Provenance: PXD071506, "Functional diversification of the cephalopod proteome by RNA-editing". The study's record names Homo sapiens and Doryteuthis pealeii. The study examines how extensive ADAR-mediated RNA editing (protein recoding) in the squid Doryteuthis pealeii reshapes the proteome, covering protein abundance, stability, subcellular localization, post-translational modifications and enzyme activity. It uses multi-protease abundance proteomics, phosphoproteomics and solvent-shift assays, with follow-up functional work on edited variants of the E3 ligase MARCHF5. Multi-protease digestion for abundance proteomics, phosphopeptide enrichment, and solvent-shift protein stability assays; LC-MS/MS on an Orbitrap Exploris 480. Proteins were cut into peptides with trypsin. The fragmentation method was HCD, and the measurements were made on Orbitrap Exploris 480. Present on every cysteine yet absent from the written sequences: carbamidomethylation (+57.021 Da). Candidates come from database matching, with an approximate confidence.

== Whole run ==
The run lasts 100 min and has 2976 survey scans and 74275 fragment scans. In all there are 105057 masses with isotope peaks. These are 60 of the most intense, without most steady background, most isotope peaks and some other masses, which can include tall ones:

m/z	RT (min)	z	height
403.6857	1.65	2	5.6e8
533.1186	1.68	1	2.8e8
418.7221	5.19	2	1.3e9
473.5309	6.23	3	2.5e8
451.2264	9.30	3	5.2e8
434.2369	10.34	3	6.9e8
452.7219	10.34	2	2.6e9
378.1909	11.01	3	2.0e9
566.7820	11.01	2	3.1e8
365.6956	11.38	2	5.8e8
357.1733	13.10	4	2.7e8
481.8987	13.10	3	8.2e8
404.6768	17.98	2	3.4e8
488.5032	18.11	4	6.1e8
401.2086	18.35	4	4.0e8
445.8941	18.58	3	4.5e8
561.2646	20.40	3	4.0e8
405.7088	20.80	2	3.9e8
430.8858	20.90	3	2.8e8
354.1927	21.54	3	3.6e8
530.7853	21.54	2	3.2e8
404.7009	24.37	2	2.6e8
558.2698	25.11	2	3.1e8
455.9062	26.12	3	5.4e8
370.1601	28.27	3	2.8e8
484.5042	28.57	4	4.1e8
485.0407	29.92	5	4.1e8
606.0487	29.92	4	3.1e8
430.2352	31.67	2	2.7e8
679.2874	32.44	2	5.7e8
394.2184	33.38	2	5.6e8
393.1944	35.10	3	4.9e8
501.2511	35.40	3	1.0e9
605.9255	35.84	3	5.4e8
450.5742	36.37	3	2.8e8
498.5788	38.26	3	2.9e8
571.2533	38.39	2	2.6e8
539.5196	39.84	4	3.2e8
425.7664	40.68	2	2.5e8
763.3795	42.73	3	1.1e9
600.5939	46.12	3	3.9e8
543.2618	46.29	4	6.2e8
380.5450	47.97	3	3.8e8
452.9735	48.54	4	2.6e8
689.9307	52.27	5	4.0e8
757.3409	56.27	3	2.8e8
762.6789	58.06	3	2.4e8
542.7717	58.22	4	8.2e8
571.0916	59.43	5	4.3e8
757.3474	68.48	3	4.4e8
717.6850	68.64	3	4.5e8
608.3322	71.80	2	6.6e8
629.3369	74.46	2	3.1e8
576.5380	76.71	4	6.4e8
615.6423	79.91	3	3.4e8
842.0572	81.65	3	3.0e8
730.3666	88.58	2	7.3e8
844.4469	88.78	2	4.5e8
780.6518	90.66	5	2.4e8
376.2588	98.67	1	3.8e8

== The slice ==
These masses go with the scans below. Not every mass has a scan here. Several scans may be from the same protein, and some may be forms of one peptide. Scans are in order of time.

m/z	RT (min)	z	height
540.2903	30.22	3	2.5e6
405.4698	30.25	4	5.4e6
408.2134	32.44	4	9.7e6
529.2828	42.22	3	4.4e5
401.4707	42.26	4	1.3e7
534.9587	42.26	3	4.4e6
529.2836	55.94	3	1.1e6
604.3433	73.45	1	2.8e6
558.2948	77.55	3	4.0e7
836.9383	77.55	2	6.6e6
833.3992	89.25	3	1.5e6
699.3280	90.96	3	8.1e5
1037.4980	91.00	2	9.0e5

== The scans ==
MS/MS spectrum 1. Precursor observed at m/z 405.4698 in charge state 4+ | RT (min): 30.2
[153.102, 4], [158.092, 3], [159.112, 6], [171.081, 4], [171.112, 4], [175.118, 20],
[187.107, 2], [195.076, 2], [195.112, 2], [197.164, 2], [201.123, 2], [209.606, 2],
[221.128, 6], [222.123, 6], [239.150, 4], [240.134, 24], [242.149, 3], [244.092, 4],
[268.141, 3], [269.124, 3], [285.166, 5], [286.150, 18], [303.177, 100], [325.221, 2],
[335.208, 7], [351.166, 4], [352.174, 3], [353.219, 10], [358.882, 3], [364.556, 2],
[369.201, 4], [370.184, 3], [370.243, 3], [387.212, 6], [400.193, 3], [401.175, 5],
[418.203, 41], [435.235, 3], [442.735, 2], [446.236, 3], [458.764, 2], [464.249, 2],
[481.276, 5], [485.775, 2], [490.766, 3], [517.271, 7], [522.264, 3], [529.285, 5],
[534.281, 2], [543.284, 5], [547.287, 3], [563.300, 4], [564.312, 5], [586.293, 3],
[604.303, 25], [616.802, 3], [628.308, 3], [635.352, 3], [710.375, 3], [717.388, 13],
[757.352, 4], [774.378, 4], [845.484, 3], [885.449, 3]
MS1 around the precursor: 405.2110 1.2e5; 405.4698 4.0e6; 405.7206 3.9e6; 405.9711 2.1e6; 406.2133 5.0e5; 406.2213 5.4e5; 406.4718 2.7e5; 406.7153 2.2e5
Interpreted peaks: {"175.118": "y1 +R", "303.177": "y2 +Q", "418.203": "y3 +D", "209.606": "y3 2+", "517.271": "y4 +V", "604.303": "y5 +S", "717.388": "y6 +L", "845.484": "y7 +K", "370.243": "b3 +QKL", "774.378": "b6 +QM(+15.99)E", "158.092": "y1-NH3", "285.166": "y2-H2O", "286.150": "y2-NH3", "400.193": "y3-H2O", "401.175": "y3-NH3", "586.293": "y5-H2O", "616.802": "y10-NH3 2+", "239.150": "b2-H2O", "240.134": "b2-NH3", "353.219": "b3-NH3", "481.276": "b4-NH3", "628.308": "b5-NH3", "757.352": "b6-NH3", "885.449": "b7-NH3", "442.735": "b7-H2O 2+", "543.284": "b9-NH3 2+", "159.112": "internal SV-CO", "187.107": "internal SV", "201.123": "internal LS", "242.149": "internal LQ", "244.092": "internal DQ"}
Candidate: QKLQM(+15.99)EKLSVDQR
Match confidence: almost certain, 99%
Source protein: Non-muscle myosin II heavy chain (Q8SWQ7, Doryteuthis pealeii)

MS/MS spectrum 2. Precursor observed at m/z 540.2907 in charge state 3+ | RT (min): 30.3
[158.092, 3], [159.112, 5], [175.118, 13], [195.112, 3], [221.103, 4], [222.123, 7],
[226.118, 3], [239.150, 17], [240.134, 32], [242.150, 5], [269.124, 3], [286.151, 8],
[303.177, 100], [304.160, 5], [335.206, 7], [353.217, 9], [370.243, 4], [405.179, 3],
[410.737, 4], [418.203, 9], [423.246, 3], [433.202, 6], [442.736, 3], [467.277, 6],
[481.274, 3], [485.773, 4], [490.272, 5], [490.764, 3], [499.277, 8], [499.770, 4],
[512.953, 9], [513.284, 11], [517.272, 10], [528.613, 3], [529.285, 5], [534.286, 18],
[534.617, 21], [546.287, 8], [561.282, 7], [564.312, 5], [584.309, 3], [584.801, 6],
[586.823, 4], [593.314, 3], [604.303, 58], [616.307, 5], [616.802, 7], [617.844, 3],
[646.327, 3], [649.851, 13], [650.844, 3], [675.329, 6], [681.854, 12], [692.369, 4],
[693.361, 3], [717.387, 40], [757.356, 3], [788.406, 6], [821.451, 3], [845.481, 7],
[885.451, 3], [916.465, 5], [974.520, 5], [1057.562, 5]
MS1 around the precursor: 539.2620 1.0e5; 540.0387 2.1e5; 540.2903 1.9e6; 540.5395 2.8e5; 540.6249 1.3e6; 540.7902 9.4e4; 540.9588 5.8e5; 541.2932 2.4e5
The same neutral mass as scan 1, at another charge and at about the same time. The peaks in common include that scan's b3, y1, y2, y3, y4, y5, y6 and y7.
Interpreted peaks: {"175.118": "y1 +R", "303.177": "y2 +Q", "418.203": "y3 +D", "517.272": "y4 +V", "604.303": "y5 +S", "717.387": "y6 +L", "845.481": "y7 +K", "423.246": "y7 2+", "974.520": "y8 +E", "561.282": "y9 2+ +M(+15.99)", "681.854": "y11 2+ +LQ", "370.243": "b3 +QKL", "158.092": "y1-NH3", "286.151": "y2-NH3", "1057.562": "y9-CH4SO", "529.285": "y9-CH4SO 2+", "616.307": "y10-H2O 2+", "616.802": "y10-NH3 2+", "649.851": "y11-CH4SO 2+", "239.150": "b2-H2O", "240.134": "b2-NH3", "353.217": "b3-NH3", "481.274": "b4-NH3", "757.356": "b6-NH3", "885.451": "b7-NH3", "442.736": "b7-H2O 2+", "499.277": "b8-H2O 2+", "499.770": "b8-NH3 2+", "534.286": "p-H2O 3+", "534.617": "p-NH3 3+", "242.150": "internal LQ", "405.179": "internal M(+15.99)EK"}
Candidate: QKLQM(+15.99)EKLSVDQR
Match confidence: almost certain, 99%
Source protein: Non-muscle myosin II heavy chain (Q8SWQ7, Doryteuthis pealeii)

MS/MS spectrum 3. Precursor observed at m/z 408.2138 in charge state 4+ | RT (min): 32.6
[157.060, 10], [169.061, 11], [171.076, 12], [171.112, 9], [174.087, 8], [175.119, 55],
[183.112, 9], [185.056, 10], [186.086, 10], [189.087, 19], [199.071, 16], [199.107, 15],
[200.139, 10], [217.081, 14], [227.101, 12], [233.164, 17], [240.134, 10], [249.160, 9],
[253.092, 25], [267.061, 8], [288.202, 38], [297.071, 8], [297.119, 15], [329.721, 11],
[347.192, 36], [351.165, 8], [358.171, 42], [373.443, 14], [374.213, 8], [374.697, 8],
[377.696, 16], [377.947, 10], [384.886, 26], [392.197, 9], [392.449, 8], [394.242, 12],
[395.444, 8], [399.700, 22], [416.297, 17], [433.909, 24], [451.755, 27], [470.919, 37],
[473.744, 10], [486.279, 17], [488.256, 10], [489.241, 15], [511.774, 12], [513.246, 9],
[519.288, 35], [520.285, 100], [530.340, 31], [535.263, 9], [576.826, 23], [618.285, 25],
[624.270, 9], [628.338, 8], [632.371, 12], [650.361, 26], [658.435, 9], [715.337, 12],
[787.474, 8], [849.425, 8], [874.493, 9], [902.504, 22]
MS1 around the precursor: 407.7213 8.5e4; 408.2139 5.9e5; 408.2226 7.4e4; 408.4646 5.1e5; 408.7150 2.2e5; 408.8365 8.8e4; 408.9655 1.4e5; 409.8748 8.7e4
Interpreted peaks: {"175.119": "y1 +R", "288.202": "y2 +L", "416.297": "y3 +K", "530.340": "y4 +N", "658.435": "y5 +K", "329.721": "y5 2+", "787.474": "y6 +E", "394.242": "y6 2+", "902.504": "y7 +D", "451.755": "y7 2+", "520.285": "y8 2+ +H", "347.192": "y8 3+", "576.826": "y9 2+ +L", "384.886": "y9 3+", "650.361": "y10 2+ +F", "433.909": "y10 3+", "200.139": "y3-NH3 2+", "511.774": "y8-NH3 2+", "185.056": "b2-NH3", "174.087": "a2", "189.087": "internal SE-CO", "199.071": "internal SE-H2O", "217.081": "internal SE", "253.092": "internal HD", "513.246": "internal FLHD"}
Candidate: NSEFLHDEKNKLR
Match confidence: almost certain, 99%
Source protein: Non-muscle myosin II heavy chain (Q8SWQ7, Doryteuthis pealeii)

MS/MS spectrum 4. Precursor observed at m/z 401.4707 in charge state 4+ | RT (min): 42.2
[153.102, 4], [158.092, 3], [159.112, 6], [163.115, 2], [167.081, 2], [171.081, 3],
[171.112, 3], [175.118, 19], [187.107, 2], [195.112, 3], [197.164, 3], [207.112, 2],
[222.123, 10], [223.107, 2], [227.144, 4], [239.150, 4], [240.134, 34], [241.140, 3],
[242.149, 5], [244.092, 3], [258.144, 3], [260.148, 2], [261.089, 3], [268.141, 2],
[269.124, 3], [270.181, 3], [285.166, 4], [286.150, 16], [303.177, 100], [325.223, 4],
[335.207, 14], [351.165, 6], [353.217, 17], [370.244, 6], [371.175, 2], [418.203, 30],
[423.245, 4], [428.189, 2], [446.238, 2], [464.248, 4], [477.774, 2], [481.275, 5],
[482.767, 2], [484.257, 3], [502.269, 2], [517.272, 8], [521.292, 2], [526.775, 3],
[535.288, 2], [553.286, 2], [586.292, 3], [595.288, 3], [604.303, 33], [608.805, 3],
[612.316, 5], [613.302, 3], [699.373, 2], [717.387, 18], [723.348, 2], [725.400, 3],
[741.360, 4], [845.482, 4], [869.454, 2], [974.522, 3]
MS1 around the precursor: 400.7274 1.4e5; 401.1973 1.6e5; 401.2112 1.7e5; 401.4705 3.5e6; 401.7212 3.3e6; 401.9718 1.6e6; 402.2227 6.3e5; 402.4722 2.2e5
Against scan 1, the neutral mass is about 16.00 Da lighter. Shared peaks include scan 1's b3, y1, y2, y3, y4, y5, y6 and y7.
Interpreted peaks: {"175.118": "y1 +R", "303.177": "y2 +Q", "418.203": "y3 +D", "517.272": "y4 +V", "604.303": "y5 +S", "717.387": "y6 +L", "845.482": "y7 +K", "423.245": "y7 2+", "974.522": "y8 +E", "553.286": "y9 2+ +M", "370.244": "b3 +QKL", "158.092": "y1-NH3", "285.166": "y2-H2O", "286.150": "y2-NH3", "586.292": "y5-H2O", "699.373": "y6-H2O", "608.805": "y10-NH3 2+", "239.150": "b2-H2O", "240.134": "b2-NH3", "353.217": "b3-NH3", "481.275": "b4-NH3", "241.140": "b4-NH3 2+", "612.316": "b5-NH3", "741.360": "b6-NH3", "869.454": "b7-NH3", "535.288": "b9-NH3 2+", "159.112": "internal SV-CO", "187.107": "internal SV", "242.149": "internal LQ", "244.092": "internal DQ", "258.144": "internal EK", "261.089": "internal ME", "502.269": "internal MEKL"}
Candidate: QKLQMEKLSVDQR
Match confidence: almost certain, 99%
Source protein: Non-muscle myosin II heavy chain (Q8SWQ7, Doryteuthis pealeii)

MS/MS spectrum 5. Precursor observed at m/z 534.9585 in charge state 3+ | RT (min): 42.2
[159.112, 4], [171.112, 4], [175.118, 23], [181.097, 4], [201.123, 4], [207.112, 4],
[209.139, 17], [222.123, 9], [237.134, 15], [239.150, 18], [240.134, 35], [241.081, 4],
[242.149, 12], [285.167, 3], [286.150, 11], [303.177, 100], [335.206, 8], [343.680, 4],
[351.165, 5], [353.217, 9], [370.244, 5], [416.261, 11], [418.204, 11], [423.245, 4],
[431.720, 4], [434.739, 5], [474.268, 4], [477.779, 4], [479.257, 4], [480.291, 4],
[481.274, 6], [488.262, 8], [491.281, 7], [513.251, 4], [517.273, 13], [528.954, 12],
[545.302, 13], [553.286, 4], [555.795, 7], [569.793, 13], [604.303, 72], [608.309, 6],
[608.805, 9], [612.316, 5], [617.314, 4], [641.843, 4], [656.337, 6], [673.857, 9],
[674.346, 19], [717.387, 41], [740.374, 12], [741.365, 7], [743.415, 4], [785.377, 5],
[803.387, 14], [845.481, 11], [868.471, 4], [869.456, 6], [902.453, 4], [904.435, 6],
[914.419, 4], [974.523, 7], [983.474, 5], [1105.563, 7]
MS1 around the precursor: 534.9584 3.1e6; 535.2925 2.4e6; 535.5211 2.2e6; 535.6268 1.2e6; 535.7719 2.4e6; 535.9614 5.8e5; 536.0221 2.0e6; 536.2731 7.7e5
The same neutral mass as scan 4, at another charge and at about the same time. Recurring here: that scan's y3, y4, y5, y6, y7, y7 2+, y8 and y9 2+.
Interpreted peaks: {"175.118": "y1 +R", "303.177": "y2 +Q", "418.204": "y3 +D", "517.273": "y4 +V", "604.303": "y5 +S", "717.387": "y6 +L", "845.481": "y7 +K", "423.245": "y7 2+", "974.523": "y8 +E", "1105.563": "y9 +M", "553.286": "y9 2+", "617.314": "y10 2+ +Q", "673.857": "y11 2+ +L", "370.244": "b3 +QKL", "285.167": "y2-H2O", "286.150": "y2-NH3", "479.257": "y8-NH3 2+", "608.309": "y10-H2O 2+", "608.805": "y10-NH3 2+", "239.150": "b2-H2O", "240.134": "b2-NH3", "353.217": "b3-NH3", "480.291": "b4-H2O", "481.274": "b4-NH3", "612.316": "b5-NH3", "740.374": "b6-H2O", "741.365": "b6-NH3", "868.471": "b7-H2O", "869.456": "b7-NH3", "434.739": "b7-H2O 2+", "491.281": "b8-H2O 2+", "641.843": "b11-H2O 2+", "528.954": "p-H2O 3+", "201.123": "internal LS", "242.149": "internal LQ"}
Candidate: QKLQMEKLSVDQR
Match confidence: almost certain, 99%
Source protein: Non-muscle myosin II heavy chain (Q8SWQ7, Doryteuthis pealeii)

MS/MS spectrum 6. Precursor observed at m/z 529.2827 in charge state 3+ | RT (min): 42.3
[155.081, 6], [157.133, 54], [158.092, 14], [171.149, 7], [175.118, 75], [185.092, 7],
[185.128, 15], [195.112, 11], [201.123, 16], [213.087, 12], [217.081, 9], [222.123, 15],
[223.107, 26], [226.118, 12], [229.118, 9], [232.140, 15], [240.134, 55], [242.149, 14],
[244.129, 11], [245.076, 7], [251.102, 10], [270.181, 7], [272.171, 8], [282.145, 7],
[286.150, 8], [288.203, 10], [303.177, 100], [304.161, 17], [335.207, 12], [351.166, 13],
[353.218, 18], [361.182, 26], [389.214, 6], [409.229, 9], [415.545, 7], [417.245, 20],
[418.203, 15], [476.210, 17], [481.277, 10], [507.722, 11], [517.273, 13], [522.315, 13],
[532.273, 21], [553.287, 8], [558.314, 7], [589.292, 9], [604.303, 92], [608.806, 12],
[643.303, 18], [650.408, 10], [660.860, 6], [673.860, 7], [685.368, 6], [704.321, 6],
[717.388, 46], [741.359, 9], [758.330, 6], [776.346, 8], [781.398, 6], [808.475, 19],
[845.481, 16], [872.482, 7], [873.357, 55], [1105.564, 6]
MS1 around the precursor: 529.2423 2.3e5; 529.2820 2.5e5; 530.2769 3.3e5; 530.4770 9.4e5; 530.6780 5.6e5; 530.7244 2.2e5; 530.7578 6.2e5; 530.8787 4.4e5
Compared with scan 5, this peptide measures about 17.03 Da lighter. Shared peaks include that scan's y3, y4, y5, y6, y7, y9, y9 2+ and y11 2+. Shifted by that mass: that scan's b3 to 353.218.
Interpreted peaks: {"175.118": "y1 +R", "303.177": "y2 +Q", "418.203": "y3 +D", "517.273": "y4 +V", "604.303": "y5 +S", "717.388": "y6 +L", "845.481": "y7 +K", "1105.564": "y9 +ME", "553.287": "y9 2+", "673.860": "y11 2+ +LQ", "240.134": "b2 +(-17.03)-QK", "353.218": "b3 +L", "481.277": "b4 +Q", "741.359": "b6 +ME", "158.092": "y1-NH3", "286.150": "y2-NH3", "608.806": "y10-NH3 2+", "222.123": "b2-H2O", "223.107": "b2-NH3", "335.207": "b3-H2O", "201.123": "internal LS", "242.149": "internal LQ"}
Candidate: (-17.03)-QKLQMEKLSVDQR
Match confidence: almost certain, 99%
Source protein: Non-muscle myosin II heavy chain (Q8SWQ7, Doryteuthis pealeii)

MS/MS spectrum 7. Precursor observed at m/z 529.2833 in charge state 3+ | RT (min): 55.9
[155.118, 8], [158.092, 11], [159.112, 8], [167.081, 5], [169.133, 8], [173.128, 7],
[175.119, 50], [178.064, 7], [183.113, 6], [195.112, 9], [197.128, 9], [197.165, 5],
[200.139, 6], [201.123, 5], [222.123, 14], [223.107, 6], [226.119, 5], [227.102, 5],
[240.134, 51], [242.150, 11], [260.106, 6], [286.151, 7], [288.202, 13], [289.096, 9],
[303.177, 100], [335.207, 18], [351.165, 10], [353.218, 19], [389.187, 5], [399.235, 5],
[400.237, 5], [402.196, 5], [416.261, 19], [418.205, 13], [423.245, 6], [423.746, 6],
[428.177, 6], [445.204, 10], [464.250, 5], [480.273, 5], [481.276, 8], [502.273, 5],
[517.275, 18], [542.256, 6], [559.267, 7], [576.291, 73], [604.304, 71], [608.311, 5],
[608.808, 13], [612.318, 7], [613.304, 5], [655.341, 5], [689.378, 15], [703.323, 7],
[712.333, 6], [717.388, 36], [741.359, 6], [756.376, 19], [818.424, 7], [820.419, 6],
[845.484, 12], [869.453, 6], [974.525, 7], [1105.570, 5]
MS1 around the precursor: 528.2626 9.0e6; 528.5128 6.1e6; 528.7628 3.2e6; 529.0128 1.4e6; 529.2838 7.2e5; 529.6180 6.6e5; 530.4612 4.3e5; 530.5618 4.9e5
Same precursor as scan 6, but 14 min later. Recurring here: that scan's y1, y2, y3, y4, y5, y6, y7 and y9.
Interpreted peaks: {"175.119": "y1 +R", "303.177": "y2 +Q", "418.205": "y3 +D", "517.275": "y4 +V", "604.304": "y5 +S", "717.388": "y6 +L", "845.484": "y7 +K", "423.245": "y7 2+", "974.525": "y8 +E", "1105.570": "y9 +M", "240.134": "b2 +(-17.03)-QK", "353.218": "b3 +L", "481.276": "b4 +Q", "612.318": "b5 +M", "741.359": "b6 +E", "869.453": "b7 +K", "158.092": "y1-NH3", "286.151": "y2-NH3", "608.311": "y10-H2O 2+", "608.808": "y10-NH3 2+", "222.123": "b2-H2O", "223.107": "b2-NH3", "335.207": "b3-H2O", "464.250": "b4-NH3", "173.128": "internal LS-CO", "183.113": "internal LS-H2O", "201.123": "internal LS", "242.150": "internal LQ", "260.106": "internal QM", "389.187": "internal MEK", "423.746": "y7 2+ isotope"}
Candidate: (-17.03)-QKLQMEKLSVDQR
Match confidence: almost certain, 99%
Source protein: Non-muscle myosin II heavy chain (Q8SWQ7, Doryteuthis pealeii)

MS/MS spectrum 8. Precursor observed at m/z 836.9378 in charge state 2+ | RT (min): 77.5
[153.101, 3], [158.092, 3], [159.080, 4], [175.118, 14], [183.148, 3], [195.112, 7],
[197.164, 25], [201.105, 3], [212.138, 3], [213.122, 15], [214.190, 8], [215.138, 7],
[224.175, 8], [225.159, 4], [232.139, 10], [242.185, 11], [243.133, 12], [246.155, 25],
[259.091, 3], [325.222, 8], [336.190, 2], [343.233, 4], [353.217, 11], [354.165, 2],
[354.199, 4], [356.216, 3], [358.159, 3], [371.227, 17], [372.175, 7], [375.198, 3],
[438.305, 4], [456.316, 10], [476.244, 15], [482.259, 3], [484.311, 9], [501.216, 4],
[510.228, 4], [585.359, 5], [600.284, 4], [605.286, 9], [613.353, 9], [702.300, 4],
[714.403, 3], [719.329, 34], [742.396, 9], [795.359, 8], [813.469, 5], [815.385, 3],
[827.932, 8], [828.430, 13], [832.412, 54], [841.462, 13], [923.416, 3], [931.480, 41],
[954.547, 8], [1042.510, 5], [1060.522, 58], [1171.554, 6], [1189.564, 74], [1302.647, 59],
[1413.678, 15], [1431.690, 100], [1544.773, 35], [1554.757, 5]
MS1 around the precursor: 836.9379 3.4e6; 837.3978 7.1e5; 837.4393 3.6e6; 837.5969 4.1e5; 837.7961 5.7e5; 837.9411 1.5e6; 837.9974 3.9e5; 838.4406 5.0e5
Interpreted peaks: {"175.118": "y1 +R", "246.155": "y2 +A", "375.198": "y3 +E", "476.244": "y4 +T", "605.286": "y5 +E", "719.329": "y6 +N", "832.412": "y7 +L", "931.480": "y8 +V", "1060.522": "y9 +E", "1189.564": "y10 +E", "1302.647": "y11 +L", "1431.690": "y12 +E", "1544.773": "y13 +I", "242.185": "b2 +KI", "371.227": "b3 +E", "484.311": "b4 +L", "613.353": "b5 +E", "742.396": "b6 +E", "841.462": "b7 +V", "954.547": "b8 +L", "158.092": "y1-NH3", "702.300": "y6-NH3", "815.385": "y7-NH3", "1042.510": "y9-H2O", "1171.554": "y10-H2O", "1413.678": "y12-H2O", "224.175": "b2-H2O", "225.159": "b2-NH3", "353.217": "b3-H2O", "354.199": "b3-NH3", "214.190": "a2", "343.233": "a3", "456.316": "a4", "585.359": "a5", "714.403": "a6", "813.469": "a7", "827.932": "p-H2O 2+", "828.430": "p-NH3 2+", "215.138": "internal IE-CO", "243.133": "internal IE", "259.091": "internal EE", "354.165": "internal ELE-H2O", "356.216": "internal IEL", "358.159": "internal EEV", "372.175": "internal ELE", "501.216": "internal ELEE"}
Candidate: KIELEEVLNETEAR
Match confidence: almost certain, 99%
Source protein: Non-muscle myosin II heavy chain (Q8SWQ7, Doryteuthis pealeii)

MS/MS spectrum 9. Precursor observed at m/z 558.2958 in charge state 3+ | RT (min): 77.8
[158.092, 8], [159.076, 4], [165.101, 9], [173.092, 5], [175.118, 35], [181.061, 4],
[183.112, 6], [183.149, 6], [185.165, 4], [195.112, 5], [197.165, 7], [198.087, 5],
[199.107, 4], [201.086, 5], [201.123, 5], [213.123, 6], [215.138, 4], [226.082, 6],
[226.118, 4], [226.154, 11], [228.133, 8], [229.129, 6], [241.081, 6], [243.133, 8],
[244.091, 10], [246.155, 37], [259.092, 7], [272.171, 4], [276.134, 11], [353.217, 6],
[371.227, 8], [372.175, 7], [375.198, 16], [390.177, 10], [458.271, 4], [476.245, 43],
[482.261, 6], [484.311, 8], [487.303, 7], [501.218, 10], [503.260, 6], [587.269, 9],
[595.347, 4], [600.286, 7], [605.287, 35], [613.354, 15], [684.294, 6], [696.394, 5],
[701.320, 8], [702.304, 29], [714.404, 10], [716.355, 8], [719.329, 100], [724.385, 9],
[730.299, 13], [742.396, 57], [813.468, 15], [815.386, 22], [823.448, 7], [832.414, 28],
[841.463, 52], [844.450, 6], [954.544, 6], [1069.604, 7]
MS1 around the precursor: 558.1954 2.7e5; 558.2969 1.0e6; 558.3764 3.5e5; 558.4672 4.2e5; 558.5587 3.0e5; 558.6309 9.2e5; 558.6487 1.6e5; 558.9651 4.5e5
Same neutral mass as scan 8, at another charge and at about the same time. The peaks in common include scan 8's b8, y1, y2, y3, y4, y5, y6 and y7.
Interpreted peaks: {"175.118": "y1 +R", "246.155": "y2 +A", "375.198": "y3 +E", "476.245": "y4 +T", "605.287": "y5 +E", "719.329": "y6 +N", "832.414": "y7 +L", "716.355": "y12 2+", "371.227": "b3 +KIE", "484.311": "b4 +L", "613.354": "b5 +E", "742.396": "b6 +E", "841.463": "b7 +V", "954.544": "b8 +L", "158.092": "y1-NH3", "229.129": "y2-NH3", "701.320": "y6-H2O", "702.304": "y6-NH3", "815.386": "y7-NH3", "353.217": "b3-H2O", "595.347": "b5-H2O", "724.385": "b6-H2O", "823.448": "b7-H2O", "714.404": "a6", "813.468": "a7", "173.092": "internal EA-CO", "201.086": "internal EA", "215.138": "internal IE-CO", "226.082": "internal NE-H2O", "228.133": "internal LN", "241.081": "internal EE-H2O", "243.133": "internal IE", "244.091": "internal NE", "259.092": "internal EE", "372.175": "internal ELE", "501.218": "internal ELEE"}
Candidate: KIELEEVLNETEAR
Match confidence: almost certain, 99%
Source protein: Non-muscle myosin II heavy chain (Q8SWQ7, Doryteuthis pealeii)

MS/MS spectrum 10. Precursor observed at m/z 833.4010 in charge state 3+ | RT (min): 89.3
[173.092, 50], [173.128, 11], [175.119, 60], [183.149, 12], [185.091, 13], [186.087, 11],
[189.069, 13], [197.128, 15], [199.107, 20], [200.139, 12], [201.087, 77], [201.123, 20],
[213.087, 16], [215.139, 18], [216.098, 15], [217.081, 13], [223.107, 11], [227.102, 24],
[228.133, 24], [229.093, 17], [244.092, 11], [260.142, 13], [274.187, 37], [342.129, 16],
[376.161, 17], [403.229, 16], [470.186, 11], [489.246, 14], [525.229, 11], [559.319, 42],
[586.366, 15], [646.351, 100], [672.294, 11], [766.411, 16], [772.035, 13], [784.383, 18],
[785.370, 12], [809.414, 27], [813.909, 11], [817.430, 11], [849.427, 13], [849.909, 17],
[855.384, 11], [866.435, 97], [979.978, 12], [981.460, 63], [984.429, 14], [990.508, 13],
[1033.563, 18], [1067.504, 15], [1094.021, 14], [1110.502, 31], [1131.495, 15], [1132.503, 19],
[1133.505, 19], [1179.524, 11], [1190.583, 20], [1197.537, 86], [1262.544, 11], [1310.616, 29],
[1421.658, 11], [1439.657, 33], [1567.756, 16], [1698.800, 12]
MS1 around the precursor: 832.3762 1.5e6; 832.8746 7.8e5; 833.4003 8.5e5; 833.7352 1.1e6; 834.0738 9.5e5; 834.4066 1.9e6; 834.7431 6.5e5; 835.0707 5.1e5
Interpreted peaks: {"175.119": "y1 +R", "766.411": "y6", "813.909": "y14 2+", "849.427": "y15 2+ +A", "772.035": "y20 3+", "185.091": "b2 +(+42.01)-AA", "817.430": "y15-CH4SO 2+"}
Candidate: (+42.01)-AAPEDQFAGM(+15.99)SAQELKYLTVDR
Match confidence: about even, 60%
Source protein: Non-muscle myosin II heavy chain (Q8SWQ7, Doryteuthis pealeii), if the peptide is right

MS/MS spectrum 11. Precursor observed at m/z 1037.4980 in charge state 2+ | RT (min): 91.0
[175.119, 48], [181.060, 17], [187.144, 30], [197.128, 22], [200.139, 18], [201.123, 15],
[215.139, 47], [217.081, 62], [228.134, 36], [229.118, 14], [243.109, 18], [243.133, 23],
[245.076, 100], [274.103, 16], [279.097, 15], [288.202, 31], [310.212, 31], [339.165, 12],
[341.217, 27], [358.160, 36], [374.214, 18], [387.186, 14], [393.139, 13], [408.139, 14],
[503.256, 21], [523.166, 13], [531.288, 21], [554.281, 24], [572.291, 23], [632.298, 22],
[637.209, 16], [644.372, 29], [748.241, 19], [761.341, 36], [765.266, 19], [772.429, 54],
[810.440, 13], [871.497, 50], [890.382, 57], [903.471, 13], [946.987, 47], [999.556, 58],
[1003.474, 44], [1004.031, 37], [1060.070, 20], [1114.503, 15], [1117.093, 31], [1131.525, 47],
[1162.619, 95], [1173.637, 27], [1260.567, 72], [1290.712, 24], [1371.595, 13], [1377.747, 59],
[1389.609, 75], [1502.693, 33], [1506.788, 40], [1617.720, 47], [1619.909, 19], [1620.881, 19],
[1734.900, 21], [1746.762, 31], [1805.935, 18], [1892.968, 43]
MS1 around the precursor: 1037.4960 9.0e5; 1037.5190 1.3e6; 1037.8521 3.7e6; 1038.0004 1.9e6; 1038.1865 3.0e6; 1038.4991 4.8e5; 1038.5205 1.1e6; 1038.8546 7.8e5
Interpreted peaks: {"175.119": "y1 +R", "374.214": "y3 +QA", "503.256": "y4 +E", "632.298": "y5 +E", "761.341": "y6 +E", "890.382": "y7 +E", "1003.474": "y8 +L", "1131.525": "y9 +Q", "1260.567": "y10 +E", "1389.609": "y11 +E", "1502.693": "y12 +L", "1617.720": "y13 +D", "1746.762": "y14 +E", "215.139": "b2 +LT", "572.291": "b5 +IED", "1114.503": "y9-NH3", "1371.595": "y11-H2O", "197.128": "b2-H2O", "310.212": "b3-H2O", "554.281": "b5-H2O", "187.144": "a2", "358.160": "internal IED"}
Candidate: LTIEDLEEQLEEEEQAR
Match confidence: almost certain, 99%
Source protein: Non-muscle myosin II heavy chain (Q8SWQ7, Doryteuthis pealeii)

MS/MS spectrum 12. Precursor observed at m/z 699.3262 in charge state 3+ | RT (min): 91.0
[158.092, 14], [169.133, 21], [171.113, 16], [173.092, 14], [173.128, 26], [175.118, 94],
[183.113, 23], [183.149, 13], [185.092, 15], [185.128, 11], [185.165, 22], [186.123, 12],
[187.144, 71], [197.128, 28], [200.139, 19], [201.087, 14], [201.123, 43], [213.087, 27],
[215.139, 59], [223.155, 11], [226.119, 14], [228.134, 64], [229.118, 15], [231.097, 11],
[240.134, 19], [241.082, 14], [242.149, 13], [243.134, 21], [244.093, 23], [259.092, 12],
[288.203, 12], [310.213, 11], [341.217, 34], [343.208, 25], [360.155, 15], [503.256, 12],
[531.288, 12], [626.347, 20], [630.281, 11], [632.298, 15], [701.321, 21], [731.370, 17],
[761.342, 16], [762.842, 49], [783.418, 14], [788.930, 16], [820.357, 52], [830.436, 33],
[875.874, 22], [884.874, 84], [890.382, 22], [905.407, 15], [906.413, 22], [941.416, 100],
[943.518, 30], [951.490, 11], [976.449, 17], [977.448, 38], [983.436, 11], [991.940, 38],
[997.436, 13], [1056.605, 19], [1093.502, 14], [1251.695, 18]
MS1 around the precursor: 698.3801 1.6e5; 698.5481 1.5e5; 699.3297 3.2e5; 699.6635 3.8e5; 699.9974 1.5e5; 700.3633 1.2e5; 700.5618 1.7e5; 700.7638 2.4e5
Against scan 11, this peptide measures about 21.98 Da heavier. Recurring here: that scan's b2, y1, y4, y5, y6 and y7.
Interpreted peaks: {"175.118": "y1 +R", "503.256": "y4 +EQA", "632.298": "y5 +E", "761.342": "y6 +E", "890.382": "y7 +E", "762.842": "y12 2+", "820.357": "y13 2+ +D", "884.874": "y14 2+ +E", "941.416": "y15 2+ +I", "991.940": "y16 2+ +T", "215.139": "b2 +LT", "1093.502": "b9", "158.092": "y1-NH3", "875.874": "y14-H2O 2+", "983.436": "y16-NH3 2+", "197.128": "b2-H2O", "310.213": "b3-H2O", "187.144": "a2", "201.123": "internal DL-CO", "229.118": "internal DL", "231.097": "internal EE-CO", "241.082": "internal EE-H2O", "242.149": "internal QL", "243.134": "internal IE", "259.092": "internal EE"}
Candidate: LTIEDLEEQLEEEEQAR and a sodium ion in place of a proton (+21.982 Da), position not fixed by the fragments
Match confidence: highly likely, 90%
Source protein: Non-muscle myosin II heavy chain (Q8SWQ7, Doryteuthis pealeii)

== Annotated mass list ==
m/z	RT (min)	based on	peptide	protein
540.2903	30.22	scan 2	QKLQM(+15.99)EKLSVDQR	Non-muscle myosin II heavy chain (Q8SWQ7)
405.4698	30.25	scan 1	QKLQM(+15.99)EKLSVDQR	Non-muscle myosin II heavy chain (Q8SWQ7)
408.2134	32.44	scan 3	NSEFLHDEKNKLR	Non-muscle myosin II heavy chain (Q8SWQ7)
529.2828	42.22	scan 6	(-17.03)-QKLQMEKLSVDQR	Non-muscle myosin II heavy chain (Q8SWQ7)
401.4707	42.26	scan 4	QKLQMEKLSVDQR	Non-muscle myosin II heavy chain (Q8SWQ7)
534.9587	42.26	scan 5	QKLQMEKLSVDQR	Non-muscle myosin II heavy chain (Q8SWQ7)
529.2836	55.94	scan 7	(-17.03)-QKLQMEKLSVDQR	Non-muscle myosin II heavy chain (Q8SWQ7)
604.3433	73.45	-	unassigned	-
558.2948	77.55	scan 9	KIELEEVLNETEAR	Non-muscle myosin II heavy chain (Q8SWQ7)
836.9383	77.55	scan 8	KIELEEVLNETEAR	Non-muscle myosin II heavy chain (Q8SWQ7)
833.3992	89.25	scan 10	(+42.01)-AAPEDQFAGM(+15.99)SAQELKYLTVDR (uncertain)	Non-muscle myosin II heavy chain (Q8SWQ7), if the peptide is right
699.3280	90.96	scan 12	LTIEDLEEQLEEEEQAR with a sodium ion in place of a proton (+21.982 Da) (unlocalised)	Non-muscle myosin II heavy chain (Q8SWQ7)
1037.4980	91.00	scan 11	LTIEDLEEQLEEEEQAR	Non-muscle myosin II heavy chain (Q8SWQ7)

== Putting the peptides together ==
- Scans 1, 2, 3, 4, 5, 6, 7, 8, 9, 11 and 12: 4 peptides of Non-muscle myosin II heavy chain (Q8SWQ7, Doryteuthis pealeii). These scans cover residues 918-931 and 938-980 of its 1964 residues. Scan 10 may belong here too.